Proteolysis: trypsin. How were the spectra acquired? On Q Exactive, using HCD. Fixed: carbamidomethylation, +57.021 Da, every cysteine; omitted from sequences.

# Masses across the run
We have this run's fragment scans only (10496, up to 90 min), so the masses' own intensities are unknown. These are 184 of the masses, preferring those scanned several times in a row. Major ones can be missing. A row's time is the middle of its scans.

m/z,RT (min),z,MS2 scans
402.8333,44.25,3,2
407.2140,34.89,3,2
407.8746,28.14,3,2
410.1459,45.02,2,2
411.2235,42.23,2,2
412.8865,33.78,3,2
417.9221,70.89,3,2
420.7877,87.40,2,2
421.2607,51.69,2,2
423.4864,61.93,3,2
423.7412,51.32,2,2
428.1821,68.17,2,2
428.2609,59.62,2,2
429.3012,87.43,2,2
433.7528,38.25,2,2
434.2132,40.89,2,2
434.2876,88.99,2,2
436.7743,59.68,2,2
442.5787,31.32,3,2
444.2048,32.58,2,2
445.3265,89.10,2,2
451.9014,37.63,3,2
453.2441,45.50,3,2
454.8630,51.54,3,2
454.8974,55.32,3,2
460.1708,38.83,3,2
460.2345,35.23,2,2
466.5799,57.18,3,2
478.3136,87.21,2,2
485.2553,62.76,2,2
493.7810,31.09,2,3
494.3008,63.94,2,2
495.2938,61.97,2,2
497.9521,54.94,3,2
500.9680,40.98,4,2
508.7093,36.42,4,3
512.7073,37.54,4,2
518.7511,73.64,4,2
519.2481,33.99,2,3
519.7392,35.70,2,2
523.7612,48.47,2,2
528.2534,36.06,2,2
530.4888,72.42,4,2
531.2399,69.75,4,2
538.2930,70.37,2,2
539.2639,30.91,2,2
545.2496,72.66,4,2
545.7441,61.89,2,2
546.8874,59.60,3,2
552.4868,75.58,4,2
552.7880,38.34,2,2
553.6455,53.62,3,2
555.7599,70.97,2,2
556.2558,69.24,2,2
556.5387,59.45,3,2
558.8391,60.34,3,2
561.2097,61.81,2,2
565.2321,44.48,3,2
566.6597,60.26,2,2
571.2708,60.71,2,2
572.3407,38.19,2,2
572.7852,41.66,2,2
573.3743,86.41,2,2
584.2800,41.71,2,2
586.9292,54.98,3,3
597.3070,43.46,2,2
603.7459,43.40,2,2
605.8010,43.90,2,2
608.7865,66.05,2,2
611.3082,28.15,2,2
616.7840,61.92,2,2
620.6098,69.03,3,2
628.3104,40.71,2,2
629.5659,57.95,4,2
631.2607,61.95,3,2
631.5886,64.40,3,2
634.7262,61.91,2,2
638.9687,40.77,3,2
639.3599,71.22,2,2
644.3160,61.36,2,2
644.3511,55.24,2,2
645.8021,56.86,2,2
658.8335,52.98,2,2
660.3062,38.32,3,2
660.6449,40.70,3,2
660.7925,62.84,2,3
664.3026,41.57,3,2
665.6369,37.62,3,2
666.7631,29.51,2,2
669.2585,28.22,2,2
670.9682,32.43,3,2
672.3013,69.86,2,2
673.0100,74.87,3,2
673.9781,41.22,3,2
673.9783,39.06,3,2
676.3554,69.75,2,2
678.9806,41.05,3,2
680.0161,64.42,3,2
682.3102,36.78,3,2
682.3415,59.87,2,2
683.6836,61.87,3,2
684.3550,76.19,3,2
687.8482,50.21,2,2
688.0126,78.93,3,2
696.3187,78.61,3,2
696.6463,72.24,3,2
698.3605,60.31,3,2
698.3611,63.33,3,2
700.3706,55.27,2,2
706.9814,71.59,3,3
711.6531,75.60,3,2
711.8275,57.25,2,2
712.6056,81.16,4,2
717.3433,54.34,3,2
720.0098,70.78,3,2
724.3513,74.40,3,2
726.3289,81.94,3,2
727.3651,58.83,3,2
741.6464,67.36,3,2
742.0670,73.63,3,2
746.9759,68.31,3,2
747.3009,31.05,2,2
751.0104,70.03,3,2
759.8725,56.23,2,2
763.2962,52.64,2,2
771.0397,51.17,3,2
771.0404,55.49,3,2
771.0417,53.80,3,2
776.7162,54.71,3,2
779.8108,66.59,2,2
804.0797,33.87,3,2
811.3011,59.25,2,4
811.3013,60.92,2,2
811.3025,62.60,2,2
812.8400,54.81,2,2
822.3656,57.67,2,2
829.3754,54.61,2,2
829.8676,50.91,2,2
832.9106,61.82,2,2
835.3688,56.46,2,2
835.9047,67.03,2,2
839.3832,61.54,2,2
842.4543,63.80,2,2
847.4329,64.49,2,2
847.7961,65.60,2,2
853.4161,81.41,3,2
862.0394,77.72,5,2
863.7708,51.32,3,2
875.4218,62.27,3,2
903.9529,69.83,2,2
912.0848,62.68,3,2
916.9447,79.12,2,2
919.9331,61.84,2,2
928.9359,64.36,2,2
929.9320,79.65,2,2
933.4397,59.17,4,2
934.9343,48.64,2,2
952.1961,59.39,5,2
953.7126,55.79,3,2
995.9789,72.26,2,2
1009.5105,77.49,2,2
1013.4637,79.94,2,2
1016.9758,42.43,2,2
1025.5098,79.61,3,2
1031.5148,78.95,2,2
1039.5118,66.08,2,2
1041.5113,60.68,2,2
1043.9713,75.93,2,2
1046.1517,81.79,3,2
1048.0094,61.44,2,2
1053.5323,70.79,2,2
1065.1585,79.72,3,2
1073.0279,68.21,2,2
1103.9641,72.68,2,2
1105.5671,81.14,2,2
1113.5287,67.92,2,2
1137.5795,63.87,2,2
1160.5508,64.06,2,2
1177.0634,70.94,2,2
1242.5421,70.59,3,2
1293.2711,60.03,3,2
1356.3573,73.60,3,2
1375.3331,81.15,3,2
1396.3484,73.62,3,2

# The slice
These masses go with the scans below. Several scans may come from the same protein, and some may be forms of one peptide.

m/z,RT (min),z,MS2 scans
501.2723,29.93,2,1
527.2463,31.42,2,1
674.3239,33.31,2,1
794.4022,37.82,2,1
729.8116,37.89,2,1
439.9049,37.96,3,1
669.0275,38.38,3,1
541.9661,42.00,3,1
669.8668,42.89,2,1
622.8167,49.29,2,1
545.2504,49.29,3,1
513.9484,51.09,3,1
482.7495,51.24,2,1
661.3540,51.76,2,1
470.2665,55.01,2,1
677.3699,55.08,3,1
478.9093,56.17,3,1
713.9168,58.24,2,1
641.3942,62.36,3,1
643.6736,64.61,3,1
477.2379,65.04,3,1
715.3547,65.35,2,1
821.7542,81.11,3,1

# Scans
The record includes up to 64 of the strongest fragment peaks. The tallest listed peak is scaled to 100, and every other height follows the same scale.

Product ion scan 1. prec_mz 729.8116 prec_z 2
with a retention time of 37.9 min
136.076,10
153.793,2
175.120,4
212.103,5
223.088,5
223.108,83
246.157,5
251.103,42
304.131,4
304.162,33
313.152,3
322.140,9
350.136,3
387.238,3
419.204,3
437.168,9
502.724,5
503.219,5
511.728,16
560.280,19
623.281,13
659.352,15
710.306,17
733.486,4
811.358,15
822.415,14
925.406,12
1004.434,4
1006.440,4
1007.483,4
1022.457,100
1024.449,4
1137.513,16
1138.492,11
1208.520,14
Call: SYADPNTSGFDER [firm]
Fragment assignments:
imm Y 136.076
y1 175.120
internal PN 212.103
a2 223.108
b2 251.103
b3-H2O 304.131
y2 304.162
internal PNT 313.152
b3 322.140
internal YAD 350.136
b4 437.168
y9-H2O^2 502.724
y9-NH3^2 503.219
y9^2 511.728
y5 623.281
y6 710.306
y7 811.358
y8 925.406
y9 1022.457
y11 1208.520

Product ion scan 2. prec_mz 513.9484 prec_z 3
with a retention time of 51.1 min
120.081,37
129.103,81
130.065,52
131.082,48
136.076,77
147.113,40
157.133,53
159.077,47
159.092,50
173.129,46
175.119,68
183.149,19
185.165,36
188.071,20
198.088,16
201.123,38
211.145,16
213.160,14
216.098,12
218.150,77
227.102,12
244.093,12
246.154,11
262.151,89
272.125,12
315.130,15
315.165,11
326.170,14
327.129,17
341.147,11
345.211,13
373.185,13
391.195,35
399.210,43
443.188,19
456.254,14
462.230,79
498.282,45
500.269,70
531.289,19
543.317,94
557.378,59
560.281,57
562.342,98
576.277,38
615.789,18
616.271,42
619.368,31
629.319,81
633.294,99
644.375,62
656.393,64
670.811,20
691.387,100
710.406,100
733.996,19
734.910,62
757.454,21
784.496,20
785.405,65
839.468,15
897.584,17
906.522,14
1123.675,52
Call: ASGSNPELKLPIDAK [firm]
Fragment assignments:
y1-H2O 129.103
a2 131.082
y1 147.113
b2 159.077
b3-H2O 198.088
y2-NH3 201.123
b3 216.098
y2 218.150
y3-H2O 315.165
internal PID 326.170
internal NPE 341.147
y5 543.317
y10^2 562.342
y11^2 619.368
y6 656.393
y13^2 691.387
y14^2 734.910
y7 784.496
y8 897.584
y10 1123.675

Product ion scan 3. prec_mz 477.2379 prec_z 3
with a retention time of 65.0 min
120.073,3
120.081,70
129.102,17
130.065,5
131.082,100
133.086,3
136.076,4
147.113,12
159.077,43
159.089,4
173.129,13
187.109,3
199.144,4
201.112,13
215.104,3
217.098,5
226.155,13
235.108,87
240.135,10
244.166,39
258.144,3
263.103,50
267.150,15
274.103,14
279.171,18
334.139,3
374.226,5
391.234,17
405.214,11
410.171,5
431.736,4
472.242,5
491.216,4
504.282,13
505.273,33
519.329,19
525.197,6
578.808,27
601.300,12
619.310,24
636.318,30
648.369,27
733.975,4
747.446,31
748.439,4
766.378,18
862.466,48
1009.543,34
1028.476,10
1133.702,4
Call: SADFFDVEKFPK [firm]
Fragment assignments:
imm F 120.081
y1-H2O 129.102
a2 131.082
y1 147.113
b2 159.077
internal DV-CO 187.109
internal DV 215.104
y2-H2O 226.155
internal DF-CO 235.108
internal EK-H2O 240.135
y2 244.166
internal EK 258.144
internal DF 263.103
b3 274.103
internal ADF 334.139
y6^2 374.226
y3 391.234
internal EKF 405.214
internal DFF 410.171
y7^2 431.736
internal DVEK 472.242
internal FDVE 491.216
internal VEKF 504.282
y8^2 505.273
y4 519.329
internal DFFD 525.197
y9^2 578.808
y10^2 636.318
y5 648.369
y6 747.446
y7 862.466
y8 1009.543

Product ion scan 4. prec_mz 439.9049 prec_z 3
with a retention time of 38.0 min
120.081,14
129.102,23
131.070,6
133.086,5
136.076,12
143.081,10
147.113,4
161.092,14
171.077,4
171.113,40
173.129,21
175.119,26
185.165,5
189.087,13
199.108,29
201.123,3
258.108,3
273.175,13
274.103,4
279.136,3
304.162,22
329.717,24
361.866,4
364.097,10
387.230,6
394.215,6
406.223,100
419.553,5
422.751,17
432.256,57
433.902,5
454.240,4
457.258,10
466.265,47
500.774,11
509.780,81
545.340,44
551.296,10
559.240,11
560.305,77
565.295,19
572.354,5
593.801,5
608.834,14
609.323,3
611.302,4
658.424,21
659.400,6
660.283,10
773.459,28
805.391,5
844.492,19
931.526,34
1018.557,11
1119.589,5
Call: TPTSSADLLKER [firm]
Fragment assignments:
internal TS-CO 161.092
internal TS-H2O 171.077
a2 171.113
y1 175.119
internal TS 189.087
b2 199.108
y4^2 273.175
internal SAD 274.103
y2 304.162
y5^2 329.717
y6^2 387.230
y11^3 406.223
y7^2 422.751
y3 432.256
precursor-H2O^3 433.902
y8-H2O^2 457.258
y8^2 466.265
y9-H2O^2 500.774
y9^2 509.780
y4 545.340
y10-H2O^2 551.296
internal PTSSAD 559.240
y10^2 560.305
y11^2 608.834
y5 658.424
b7 660.283
y6 773.459
y7 844.492
y8 931.526
y9 1018.557
y10 1119.589

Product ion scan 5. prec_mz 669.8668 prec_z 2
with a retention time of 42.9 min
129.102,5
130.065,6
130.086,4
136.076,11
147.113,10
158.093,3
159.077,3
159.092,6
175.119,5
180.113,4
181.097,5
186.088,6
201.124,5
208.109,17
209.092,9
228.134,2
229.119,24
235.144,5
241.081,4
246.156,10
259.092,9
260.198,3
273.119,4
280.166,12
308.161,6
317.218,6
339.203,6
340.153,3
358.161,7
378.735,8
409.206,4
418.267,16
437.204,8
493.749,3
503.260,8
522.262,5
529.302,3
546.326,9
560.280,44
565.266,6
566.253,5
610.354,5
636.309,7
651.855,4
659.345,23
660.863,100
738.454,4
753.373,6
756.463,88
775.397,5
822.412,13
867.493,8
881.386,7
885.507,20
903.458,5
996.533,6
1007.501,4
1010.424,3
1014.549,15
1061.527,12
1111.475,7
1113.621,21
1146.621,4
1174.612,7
Call: QPVEEPLQTGIK [firm]
Fragment assignments:
y1-H2O 129.102
y1-NH3 130.086
y1 147.113
internal TG 159.077
internal VE-CO 201.124
b2-H2O 208.109
b2-NH3 209.092
internal VE 229.119
internal EE-H2O 241.081
internal EE 259.092
y2 260.198
b3-NH3 308.161
y3 317.218
internal PLQ 339.203
internal VEE-H2O 340.153
internal VEE 358.161
y7^2 378.735
y4 418.267
b4-NH3 437.204
y5-NH3 529.302
y5 546.326
b5-H2O 565.266
internal PLQTGI 610.354
precursor-H2O^2 660.863
y7-H2O 738.454
y7 756.463
b7-H2O 775.397
y8-H2O 867.493
y8 885.507
b8-H2O 903.458
y9-H2O 996.533
y9 1014.549
b10-H2O 1061.527
y10 1113.621
b11-H2O 1174.612

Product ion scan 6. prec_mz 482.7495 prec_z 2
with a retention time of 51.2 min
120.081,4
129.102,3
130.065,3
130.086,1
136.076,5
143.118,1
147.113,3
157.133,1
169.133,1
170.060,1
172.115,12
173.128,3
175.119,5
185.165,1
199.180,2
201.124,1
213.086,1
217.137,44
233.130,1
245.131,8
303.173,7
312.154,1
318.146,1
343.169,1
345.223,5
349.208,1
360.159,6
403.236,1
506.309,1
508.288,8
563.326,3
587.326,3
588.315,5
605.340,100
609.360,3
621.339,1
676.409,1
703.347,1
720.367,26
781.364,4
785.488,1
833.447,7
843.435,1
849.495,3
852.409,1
Call: MLDPYGIR [firm]
Fragment assignments:
imm Y 136.076
y1 175.119
internal DP 213.086
a2 217.137
b2 245.131
y5^2 303.173
internal PYG 318.146
y3 345.223
b3 360.159
y4 508.288
y5-NH3 588.315
y5 605.340
y6-NH3 703.347
y6 720.367
y7 833.447

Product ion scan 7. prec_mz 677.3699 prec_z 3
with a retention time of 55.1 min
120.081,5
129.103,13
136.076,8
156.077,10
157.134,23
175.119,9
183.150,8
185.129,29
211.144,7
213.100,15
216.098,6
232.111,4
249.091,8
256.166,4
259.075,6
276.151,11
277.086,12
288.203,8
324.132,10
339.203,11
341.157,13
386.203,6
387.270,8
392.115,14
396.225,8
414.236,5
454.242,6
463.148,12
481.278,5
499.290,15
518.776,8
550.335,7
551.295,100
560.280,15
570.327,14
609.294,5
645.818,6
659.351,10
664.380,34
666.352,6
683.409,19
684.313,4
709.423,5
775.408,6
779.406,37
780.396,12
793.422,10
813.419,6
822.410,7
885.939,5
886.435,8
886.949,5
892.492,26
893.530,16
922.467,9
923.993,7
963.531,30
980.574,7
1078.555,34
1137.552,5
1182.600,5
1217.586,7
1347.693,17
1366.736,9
Call: ALVQALNLDDLAEIFTAGR [fair]
Fragment assignments:
imm F 120.081
a2 157.134
y1 175.119
b2 185.129
y5^2 276.151
y5 551.295
y6 664.380
y7-H2O 775.408
y7 793.422
b13 1366.736
Probably mixed in: M(+15.99)EDALDNYVIR, 2+, precursor 677.82. Ions: b2 277.086, y2 288.203, y3 387.270, b3 392.115, b4 463.148, y4 550.335, y6 779.406, y7 892.492, y8 963.531, y9 1078.555

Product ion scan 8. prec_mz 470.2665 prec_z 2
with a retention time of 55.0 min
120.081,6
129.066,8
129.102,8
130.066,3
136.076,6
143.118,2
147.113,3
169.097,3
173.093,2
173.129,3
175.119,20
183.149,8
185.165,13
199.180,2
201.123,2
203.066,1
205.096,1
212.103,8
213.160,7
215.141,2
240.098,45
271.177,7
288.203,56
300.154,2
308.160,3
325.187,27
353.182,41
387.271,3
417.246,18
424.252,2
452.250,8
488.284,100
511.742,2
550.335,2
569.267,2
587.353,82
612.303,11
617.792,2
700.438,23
Call: (-17.03)-QQIVAELR [firm]
Fragment assignments:
y1 175.119
internal IV-CO 185.165
a2 212.103
internal IV 213.160
b2 240.098
y2-NH3 271.177
y2 288.203
internal VAE 300.154
a3 325.187
b3 353.182
y3 417.246
b4 452.250
y4 488.284
y5 587.353
y6 700.438

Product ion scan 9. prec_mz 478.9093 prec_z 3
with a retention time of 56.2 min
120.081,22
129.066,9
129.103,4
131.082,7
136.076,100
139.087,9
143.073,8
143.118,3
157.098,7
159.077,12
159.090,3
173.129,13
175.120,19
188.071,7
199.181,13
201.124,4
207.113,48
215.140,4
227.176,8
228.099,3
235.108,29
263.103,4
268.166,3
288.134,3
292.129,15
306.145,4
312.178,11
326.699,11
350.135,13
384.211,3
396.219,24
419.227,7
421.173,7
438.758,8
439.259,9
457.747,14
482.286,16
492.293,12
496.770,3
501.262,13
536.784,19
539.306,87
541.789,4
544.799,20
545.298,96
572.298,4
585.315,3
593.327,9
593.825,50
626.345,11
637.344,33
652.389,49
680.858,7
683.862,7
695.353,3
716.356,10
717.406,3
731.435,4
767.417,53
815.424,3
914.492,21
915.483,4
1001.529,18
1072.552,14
Call: GAYAASFDLGGLHR [firm]
Fragment assignments:
imm F 120.081
b2 129.066
internal AS-CO 131.082
imm Y 136.076
internal AS 159.077
y1 175.120
internal AY-CO 207.113
internal AY 235.108
internal FD 263.103
b3 292.129
internal AYA 306.145
y2 312.178
y6^2 326.699
internal SFD 350.135
y7^2 384.211
internal ASFD 421.173
y8^2 457.747
y4 482.286
y9^2 501.262
y10^2 536.784
y5 539.306
y11^2 572.298
y6 652.389
y7 767.417
y8 914.492
y9 1001.529
y10 1072.552

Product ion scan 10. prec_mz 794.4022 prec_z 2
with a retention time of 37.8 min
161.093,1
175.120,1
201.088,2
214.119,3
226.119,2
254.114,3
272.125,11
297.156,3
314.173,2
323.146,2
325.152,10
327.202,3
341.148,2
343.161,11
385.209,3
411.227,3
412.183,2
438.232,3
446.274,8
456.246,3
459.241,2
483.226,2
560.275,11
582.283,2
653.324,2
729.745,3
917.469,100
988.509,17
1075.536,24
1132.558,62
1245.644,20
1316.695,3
Call: EAAALGSAPSATDTVAR [firm]
Fragment assignments:
y1 175.120
b2 201.088
internal AAA 214.119
b3-H2O 254.114
b3 272.125
b4-H2O 325.152
internal AAAL 327.202
b4 343.161
b5-H2O 438.232
y4 446.274
b5 456.246
y9^2 459.241
b7-H2O 582.283
b8-H2O 653.324
y9 917.469
y10 988.509
y11 1075.536
y12 1132.558
y13 1245.644
y14 1316.695

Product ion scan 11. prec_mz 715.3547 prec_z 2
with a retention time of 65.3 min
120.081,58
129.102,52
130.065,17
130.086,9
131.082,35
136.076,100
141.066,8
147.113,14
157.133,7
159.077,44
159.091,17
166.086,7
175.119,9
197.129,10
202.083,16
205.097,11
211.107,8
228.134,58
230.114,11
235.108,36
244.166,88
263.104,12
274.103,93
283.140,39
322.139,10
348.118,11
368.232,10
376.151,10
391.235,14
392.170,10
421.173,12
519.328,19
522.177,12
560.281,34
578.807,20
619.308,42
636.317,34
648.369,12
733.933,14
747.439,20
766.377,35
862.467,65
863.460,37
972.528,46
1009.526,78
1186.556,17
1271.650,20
The same neutral mass as scan 3, at another charge and at about the same time. The peaks in common include that scan's y3, y4, y5, y6, y7, y8, y9^2 and y10^2.
Call: SADFFDVEKFPK [firm]
Fragment assignments:
imm F 120.081
y1-H2O 129.102
y1-NH3 130.086
a2 131.082
b2-H2O 141.066
y1 147.113
b2 159.077
internal DF-CO 235.108
y2 244.166
internal DF 263.104
b3 274.103
y3 391.235
b4 421.173
y4 519.328
y9^2 578.807
y10^2 636.317
y5 648.369
y6 747.439
y7 862.467
y8 1009.526
b10 1186.556
y10 1271.650

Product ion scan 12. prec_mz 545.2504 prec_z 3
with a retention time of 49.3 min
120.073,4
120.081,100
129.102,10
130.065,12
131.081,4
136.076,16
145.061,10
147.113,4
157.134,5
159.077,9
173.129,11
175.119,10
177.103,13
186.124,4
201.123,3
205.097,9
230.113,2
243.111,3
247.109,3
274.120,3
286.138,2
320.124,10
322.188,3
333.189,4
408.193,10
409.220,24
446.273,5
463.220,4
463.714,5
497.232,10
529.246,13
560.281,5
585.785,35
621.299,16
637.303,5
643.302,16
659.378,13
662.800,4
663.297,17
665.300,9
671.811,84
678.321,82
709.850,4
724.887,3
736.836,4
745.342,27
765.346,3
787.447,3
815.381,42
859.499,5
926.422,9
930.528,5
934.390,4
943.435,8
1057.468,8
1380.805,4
Call: SGFGDLNQHGPDSFR [firm]
Fragment assignments:
imm F 120.081
b2 145.061
y1 175.119
internal GF-CO 177.103
internal GF 205.097
internal NQ 243.111
b3-H2O 274.120
internal GDL 286.138
internal FGD 320.124
y2 322.188
y7^2 408.193
y3 409.220
y8-H2O^2 463.220
y8-NH3^2 463.714
y13^3 497.232
y9^2 529.246
y10^2 585.785
y5 621.299
y11^2 643.302
y12-H2O^2 662.800
y12-NH3^2 663.297
y12^2 671.811
y6 678.321
y13-NH3^2 736.836
y13^2 745.342
y14-NH3^2 765.346
y7 815.381
y8 943.435

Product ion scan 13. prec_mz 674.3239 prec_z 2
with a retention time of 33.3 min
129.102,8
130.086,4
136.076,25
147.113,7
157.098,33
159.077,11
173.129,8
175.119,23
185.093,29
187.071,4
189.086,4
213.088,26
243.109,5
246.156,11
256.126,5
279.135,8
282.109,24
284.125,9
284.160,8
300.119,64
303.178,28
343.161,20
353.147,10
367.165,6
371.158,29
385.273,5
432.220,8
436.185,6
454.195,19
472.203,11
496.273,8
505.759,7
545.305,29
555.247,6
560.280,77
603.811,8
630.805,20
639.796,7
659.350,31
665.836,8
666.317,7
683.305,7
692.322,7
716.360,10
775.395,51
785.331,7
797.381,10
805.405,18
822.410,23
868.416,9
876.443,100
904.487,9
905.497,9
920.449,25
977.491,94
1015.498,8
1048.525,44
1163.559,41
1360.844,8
Call: SPDATTTELEGAR [firm]
Fragment assignments:
a2 157.098
internal DA-CO 159.077
y1 175.119
b2 185.093
internal DA 187.071
internal PD 213.088
y2 246.156
b3-H2O 282.109
internal PDA 284.125
b3 300.119
y3 303.178
a4 343.161
b4-H2O 353.147
b4 371.158
y4 432.220
b5-H2O 454.195
b5 472.203
y5 545.305
b6-H2O 555.247
y12^2 630.805
y7 775.395
b8-H2O 785.331
y8 876.443
y9 977.491
y10 1048.525
y11 1163.559

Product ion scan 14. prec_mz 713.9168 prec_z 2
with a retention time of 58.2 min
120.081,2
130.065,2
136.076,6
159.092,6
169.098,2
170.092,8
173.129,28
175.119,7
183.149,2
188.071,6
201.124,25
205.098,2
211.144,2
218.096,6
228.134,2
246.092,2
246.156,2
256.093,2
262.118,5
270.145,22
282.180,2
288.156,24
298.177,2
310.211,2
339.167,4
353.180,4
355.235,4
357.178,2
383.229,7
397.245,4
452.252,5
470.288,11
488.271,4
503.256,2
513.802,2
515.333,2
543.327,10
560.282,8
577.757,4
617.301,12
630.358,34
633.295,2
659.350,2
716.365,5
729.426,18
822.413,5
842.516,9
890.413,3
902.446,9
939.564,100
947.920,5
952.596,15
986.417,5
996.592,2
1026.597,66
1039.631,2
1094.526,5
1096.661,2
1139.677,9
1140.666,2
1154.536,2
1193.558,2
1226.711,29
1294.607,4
Call: TVSISPLVSPATVR [firm]
Fragment assignments:
internal PA 169.098
a2 173.129
y1 175.119
internal PL-CO 183.149
b2 201.124
internal PL 211.144
b3-H2O 270.145
b3 288.156
internal ISP 298.177
internal PLV 310.211
internal SPAT 357.178
b4-H2O 383.229
internal SPLV 397.245
y9^2 470.288
b5 488.271
y10^2 513.802
y5 543.327
y6 630.358
y7 729.426
y8 842.516
y9 939.564
y10 1026.597
y11 1139.677
y12 1226.711

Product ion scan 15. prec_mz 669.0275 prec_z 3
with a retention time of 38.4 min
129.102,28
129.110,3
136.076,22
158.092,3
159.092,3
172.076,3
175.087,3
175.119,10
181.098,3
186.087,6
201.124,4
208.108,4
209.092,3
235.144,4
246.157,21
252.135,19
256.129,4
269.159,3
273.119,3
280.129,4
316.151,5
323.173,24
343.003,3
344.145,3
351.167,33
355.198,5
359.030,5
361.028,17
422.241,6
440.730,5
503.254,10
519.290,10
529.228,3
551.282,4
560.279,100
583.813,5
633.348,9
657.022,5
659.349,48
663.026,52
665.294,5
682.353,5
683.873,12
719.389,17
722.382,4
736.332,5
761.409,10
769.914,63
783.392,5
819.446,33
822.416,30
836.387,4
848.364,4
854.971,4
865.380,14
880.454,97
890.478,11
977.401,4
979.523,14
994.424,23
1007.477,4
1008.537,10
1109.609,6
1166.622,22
Call: QPAAVTATVGTKPTYGTVSR [firm]
Fragment assignments:
imm Y 136.076
y1-NH3 158.092
y1 175.119
internal VT 201.124
b2-H2O 208.108
b2-NH3 209.092
a3 269.159
b3-NH3 280.129
b4-NH3 351.167
y8^2 440.730
y5 519.290
b6-NH3 551.282
y11^2 583.813
y12^2 633.348
precursor-H2O^3 663.026
y6 682.353
y13^2 683.873
y14^2 719.389
b8-H2O 722.382
y15-NH3^2 761.409
y15^2 769.914
y7 783.392
y16^2 819.446
y17^2 854.971
y8 880.454
y18^2 890.478
b11-H2O 979.523
y10 1109.609
y11 1166.622

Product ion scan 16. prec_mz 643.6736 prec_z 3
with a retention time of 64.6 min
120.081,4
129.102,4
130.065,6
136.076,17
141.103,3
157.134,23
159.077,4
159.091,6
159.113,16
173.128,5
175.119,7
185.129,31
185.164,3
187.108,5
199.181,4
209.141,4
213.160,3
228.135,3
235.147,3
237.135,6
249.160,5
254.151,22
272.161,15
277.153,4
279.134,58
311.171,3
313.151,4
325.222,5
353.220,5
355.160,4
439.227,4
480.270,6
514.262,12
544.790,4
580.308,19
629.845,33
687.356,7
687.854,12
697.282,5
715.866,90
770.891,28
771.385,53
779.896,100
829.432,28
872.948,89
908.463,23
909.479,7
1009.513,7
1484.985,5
Call: LASVQGDVAESVEALRER [firm]
Fragment assignments:
a2 157.134
internal AS 159.077
internal SV-CO 159.113
y1 175.119
b2 185.129
internal SV 187.108
internal VQ 228.135
b3-H2O 254.151
b3 272.161
b4-H2O 353.220
y8^2 480.270
y9^2 544.790
y10^2 580.308
y11^2 629.845
y12^2 687.356
y13^2 715.866
y14-H2O^2 770.891
y14-NH3^2 771.385
y14^2 779.896
y15^2 829.432
y16^2 872.948
y17^2 908.463

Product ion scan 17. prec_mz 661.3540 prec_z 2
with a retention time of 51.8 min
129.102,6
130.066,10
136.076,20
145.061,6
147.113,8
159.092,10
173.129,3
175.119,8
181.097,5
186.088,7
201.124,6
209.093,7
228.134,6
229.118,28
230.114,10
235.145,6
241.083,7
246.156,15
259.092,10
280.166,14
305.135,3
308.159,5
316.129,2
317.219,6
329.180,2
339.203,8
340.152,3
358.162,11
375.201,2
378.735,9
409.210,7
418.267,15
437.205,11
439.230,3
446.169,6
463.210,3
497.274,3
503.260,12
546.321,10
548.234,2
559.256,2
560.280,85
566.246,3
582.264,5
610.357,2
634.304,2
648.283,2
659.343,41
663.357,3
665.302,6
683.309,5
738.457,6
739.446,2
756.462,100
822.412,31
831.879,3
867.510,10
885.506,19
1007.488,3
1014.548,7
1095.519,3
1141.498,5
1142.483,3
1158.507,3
Against scan 5, the neutral mass is about 17.03 Da lighter. Shared peaks include that scan's y1, y3, y4, y5, y7, y7^2, y8 and y9.
Call: (-17.03)-QPVEEPLQTGIK [firm]
Fragment assignments:
y1-H2O 129.102
y1 147.113
a2 181.097
b2 209.093
a3 280.166
b3 308.159
y3 317.219
internal PLQ 339.203
internal VEE-H2O 340.152
internal VEE 358.162
y7^2 378.735
a4 409.210
y4 418.267
b4 437.205
internal PLQTG 497.274
y5 546.321
b5-H2O 548.234
b5 566.246
internal PLQTGI 610.357
y7-H2O 738.457
y7 756.462
y8 885.506
y9 1014.548

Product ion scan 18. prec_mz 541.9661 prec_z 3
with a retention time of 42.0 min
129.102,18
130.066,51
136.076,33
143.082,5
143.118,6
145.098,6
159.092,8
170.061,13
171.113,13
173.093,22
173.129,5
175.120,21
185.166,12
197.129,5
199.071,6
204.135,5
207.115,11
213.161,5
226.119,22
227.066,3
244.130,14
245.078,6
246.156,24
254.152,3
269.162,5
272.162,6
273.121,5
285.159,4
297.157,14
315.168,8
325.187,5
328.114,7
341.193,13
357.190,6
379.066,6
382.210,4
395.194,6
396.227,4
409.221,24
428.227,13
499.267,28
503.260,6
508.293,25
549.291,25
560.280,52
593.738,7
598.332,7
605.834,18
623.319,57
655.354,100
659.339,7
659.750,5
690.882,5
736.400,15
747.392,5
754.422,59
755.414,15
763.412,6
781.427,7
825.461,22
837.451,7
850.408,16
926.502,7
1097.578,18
Call: AATAVLGNTAVGVASHGK [firm]
Fragment assignments:
y1-H2O 129.102
b2 143.082
internal AV-CO 143.118
internal AT-CO 145.098
internal AV 171.113
internal AT 173.093
internal VL-CO 185.166
y2 204.135
internal VL 213.161
b3-H2O 226.119
b3 244.130
internal TAV-H2O 254.152
internal TAV 272.162
internal GNT 273.121
internal LGN 285.159
b4-H2O 297.157
b4 315.168
y3 341.193
b5-H2O 396.227
y4 428.227
y5 499.267
y12^2 549.291
y6 598.332
y13^2 605.834
y7 655.354
y15^2 690.882
y8 754.422
b9-H2O 781.427
y9 825.461
y10 926.502
y12 1097.578

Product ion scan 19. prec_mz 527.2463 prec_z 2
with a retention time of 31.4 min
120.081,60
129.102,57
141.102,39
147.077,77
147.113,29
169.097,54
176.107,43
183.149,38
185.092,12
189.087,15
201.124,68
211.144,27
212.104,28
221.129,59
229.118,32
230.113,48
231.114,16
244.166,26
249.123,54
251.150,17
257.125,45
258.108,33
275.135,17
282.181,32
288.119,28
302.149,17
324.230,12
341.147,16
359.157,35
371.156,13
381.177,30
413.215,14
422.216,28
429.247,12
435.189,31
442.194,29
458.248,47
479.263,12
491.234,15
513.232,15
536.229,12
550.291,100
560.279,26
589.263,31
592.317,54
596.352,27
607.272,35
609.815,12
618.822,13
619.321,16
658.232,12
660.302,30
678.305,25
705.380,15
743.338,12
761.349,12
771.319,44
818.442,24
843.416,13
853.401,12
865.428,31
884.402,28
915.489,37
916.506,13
Call: FTADTAATQGA [firm]
Fragment assignments:
imm F 120.081
y2 147.077
a2 221.129
b2-H2O 231.114
b2 249.123
y3-H2O 257.125
y3-NH3 258.108
y3 275.135
internal TAD 288.119
b3-H2O 302.149
y4-NH3 359.157
b4 435.189
b5 536.229
b6-H2O 589.263
b6 607.272
b7-H2O 660.302
b7 678.305
b8-H2O 761.349

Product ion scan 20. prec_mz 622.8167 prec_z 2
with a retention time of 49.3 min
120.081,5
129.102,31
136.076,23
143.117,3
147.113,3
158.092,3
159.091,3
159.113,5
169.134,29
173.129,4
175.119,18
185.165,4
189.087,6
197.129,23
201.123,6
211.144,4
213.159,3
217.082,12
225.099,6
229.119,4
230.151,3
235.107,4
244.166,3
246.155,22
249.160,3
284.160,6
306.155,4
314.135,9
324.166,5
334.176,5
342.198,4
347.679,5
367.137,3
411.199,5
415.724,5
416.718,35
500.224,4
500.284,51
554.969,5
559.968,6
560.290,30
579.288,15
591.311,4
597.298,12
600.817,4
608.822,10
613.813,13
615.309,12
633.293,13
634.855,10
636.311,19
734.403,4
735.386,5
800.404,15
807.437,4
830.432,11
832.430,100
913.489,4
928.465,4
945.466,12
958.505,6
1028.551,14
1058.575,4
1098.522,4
Call: SEPVPVGAFDAR [firm]
Fragment assignments:
imm F 120.081
y1-NH3 158.092
internal PV-CO 169.134
y1 175.119
a2 189.087
internal PV 197.129
b2 217.082
y2 246.155
b3 314.135
y8^2 416.718
y5 579.288
b6-H2O 591.311
precursor-H2O^2 613.813
y6 636.311
y8 832.430
y9-H2O 913.489
y10 1028.551

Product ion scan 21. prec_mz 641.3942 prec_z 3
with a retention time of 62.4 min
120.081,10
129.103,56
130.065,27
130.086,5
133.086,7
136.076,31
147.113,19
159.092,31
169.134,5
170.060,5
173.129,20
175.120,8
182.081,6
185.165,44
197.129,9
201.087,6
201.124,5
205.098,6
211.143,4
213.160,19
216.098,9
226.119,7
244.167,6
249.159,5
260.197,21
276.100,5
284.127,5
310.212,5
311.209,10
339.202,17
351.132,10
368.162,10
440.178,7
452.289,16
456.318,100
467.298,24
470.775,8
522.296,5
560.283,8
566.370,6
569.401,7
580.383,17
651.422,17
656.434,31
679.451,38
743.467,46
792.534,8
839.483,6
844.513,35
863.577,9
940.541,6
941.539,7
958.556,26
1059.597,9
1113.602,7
Call: IVKPAGILATNTSSIPVIK [firm]
Fragment assignments:
y1-H2O 129.103
y1-NH3 130.086
y1 147.113
internal PV-CO 169.134
internal SI-CO 173.129
a2 185.165
internal PV 197.129
internal SI 201.124
b4-NH3^2 211.143
b2 213.160
internal TN 216.098
internal PAG 226.119
y2 260.197
internal IPV 310.212
internal PAGI 339.202
internal PAGIL 452.289
y4 456.318
y9-H2O^2 470.775
b6 566.370
y5 569.401
y6 656.434
b7 679.451
y7 743.467
b8 792.534
y8 844.513
b9 863.577
y9-H2O 940.541
y9-NH3 941.539
y9 958.556
y10 1059.597

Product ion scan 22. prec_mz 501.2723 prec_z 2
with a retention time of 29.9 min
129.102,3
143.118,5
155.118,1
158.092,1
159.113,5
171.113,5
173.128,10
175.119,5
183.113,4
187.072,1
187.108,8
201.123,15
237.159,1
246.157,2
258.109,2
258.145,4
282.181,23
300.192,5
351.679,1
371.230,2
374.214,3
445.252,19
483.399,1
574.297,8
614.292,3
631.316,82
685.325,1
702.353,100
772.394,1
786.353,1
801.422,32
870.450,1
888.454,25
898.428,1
Call: LSVAGEAQAR [firm]
Fragment assignments:
internal VA-CO 143.118
y1-NH3 158.092
internal SV-CO 159.113
internal VA 171.113
a2 173.128
y1 175.119
b2-H2O 183.113
internal GE 187.072
internal SV 187.108
b2 201.123
y2 246.157
internal AGE 258.109
internal SVA 258.145
b3-H2O 282.181
b3 300.192
y7^2 351.679
b4 371.230
y3 374.214
y4 445.252
y5 574.297
y6-NH3 614.292
y6 631.316
y7-NH3 685.325
y7 702.353
y8 801.422
y9-H2O 870.450
y9 888.454

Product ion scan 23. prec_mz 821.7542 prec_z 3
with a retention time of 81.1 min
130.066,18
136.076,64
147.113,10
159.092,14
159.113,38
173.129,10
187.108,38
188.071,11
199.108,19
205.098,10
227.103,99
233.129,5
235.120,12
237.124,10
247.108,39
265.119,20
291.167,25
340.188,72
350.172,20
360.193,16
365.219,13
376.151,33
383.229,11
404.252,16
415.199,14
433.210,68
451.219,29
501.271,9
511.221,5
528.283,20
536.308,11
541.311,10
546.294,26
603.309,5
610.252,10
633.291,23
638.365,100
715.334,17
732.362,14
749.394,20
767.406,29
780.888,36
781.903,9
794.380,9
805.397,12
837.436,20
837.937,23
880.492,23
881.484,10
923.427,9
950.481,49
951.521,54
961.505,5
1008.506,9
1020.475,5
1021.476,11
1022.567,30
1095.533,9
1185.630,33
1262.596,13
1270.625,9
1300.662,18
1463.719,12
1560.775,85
Call: SVYTLPELPYDYAALEPHISGK [firm]
Fragment assignments:
imm Y 136.076
y1 147.113
a2 159.113
b2 187.108
internal PE-CO 199.108
internal PE 227.103
internal PH 235.120
internal YT-CO 237.124
internal YT-H2O 247.108
internal YT 265.119
y3 291.167
internal LPE 340.188
b3 350.172
internal PYD 376.151
y4 404.252
b4-H2O 433.210
b4 451.219
y5 541.311
b5-H2O 546.294
internal PYDYA 610.252
y6 638.365
internal PELPYD 715.334
y13^2 732.362
y7-H2O 749.394
y7 767.406
y14^2 780.888
y15^2 837.436
y15^2+i 837.937
y8 880.492
y17^2 950.481
y9 951.521
y10 1022.567
y11 1185.630
y12 1300.662
y13 1463.719
y14 1560.775

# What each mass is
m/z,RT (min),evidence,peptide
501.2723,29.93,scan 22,LSVAGEAQAR
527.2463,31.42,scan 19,FTADTAATQGA
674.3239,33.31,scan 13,SPDATTTELEGAR
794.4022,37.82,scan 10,EAAALGSAPSATDTVAR
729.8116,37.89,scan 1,SYADPNTSGFDER
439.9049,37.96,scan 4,TPTSSADLLKER
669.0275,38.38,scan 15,QPAAVTATVGTKPTYGTVSR
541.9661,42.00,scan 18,AATAVLGNTAVGVASHGK
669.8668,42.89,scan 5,QPVEEPLQTGIK
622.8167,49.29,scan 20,SEPVPVGAFDAR
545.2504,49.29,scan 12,SGFGDLNQHGPDSFR
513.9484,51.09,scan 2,ASGSNPELKLPIDAK
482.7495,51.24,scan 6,MLDPYGIR
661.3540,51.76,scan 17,(-17.03)-QPVEEPLQTGIK
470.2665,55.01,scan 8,(-17.03)-QQIVAELR
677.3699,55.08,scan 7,ALVQALNLDDLAEIFTAGR (uncertain)
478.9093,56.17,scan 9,GAYAASFDLGGLHR
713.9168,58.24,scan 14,TVSISPLVSPATVR
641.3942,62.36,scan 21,IVKPAGILATNTSSIPVIK
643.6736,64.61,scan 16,LASVQGDVAESVEALRER
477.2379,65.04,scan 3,SADFFDVEKFPK
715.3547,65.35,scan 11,SADFFDVEKFPK
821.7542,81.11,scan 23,SVYTLPELPYDYAALEPHISGK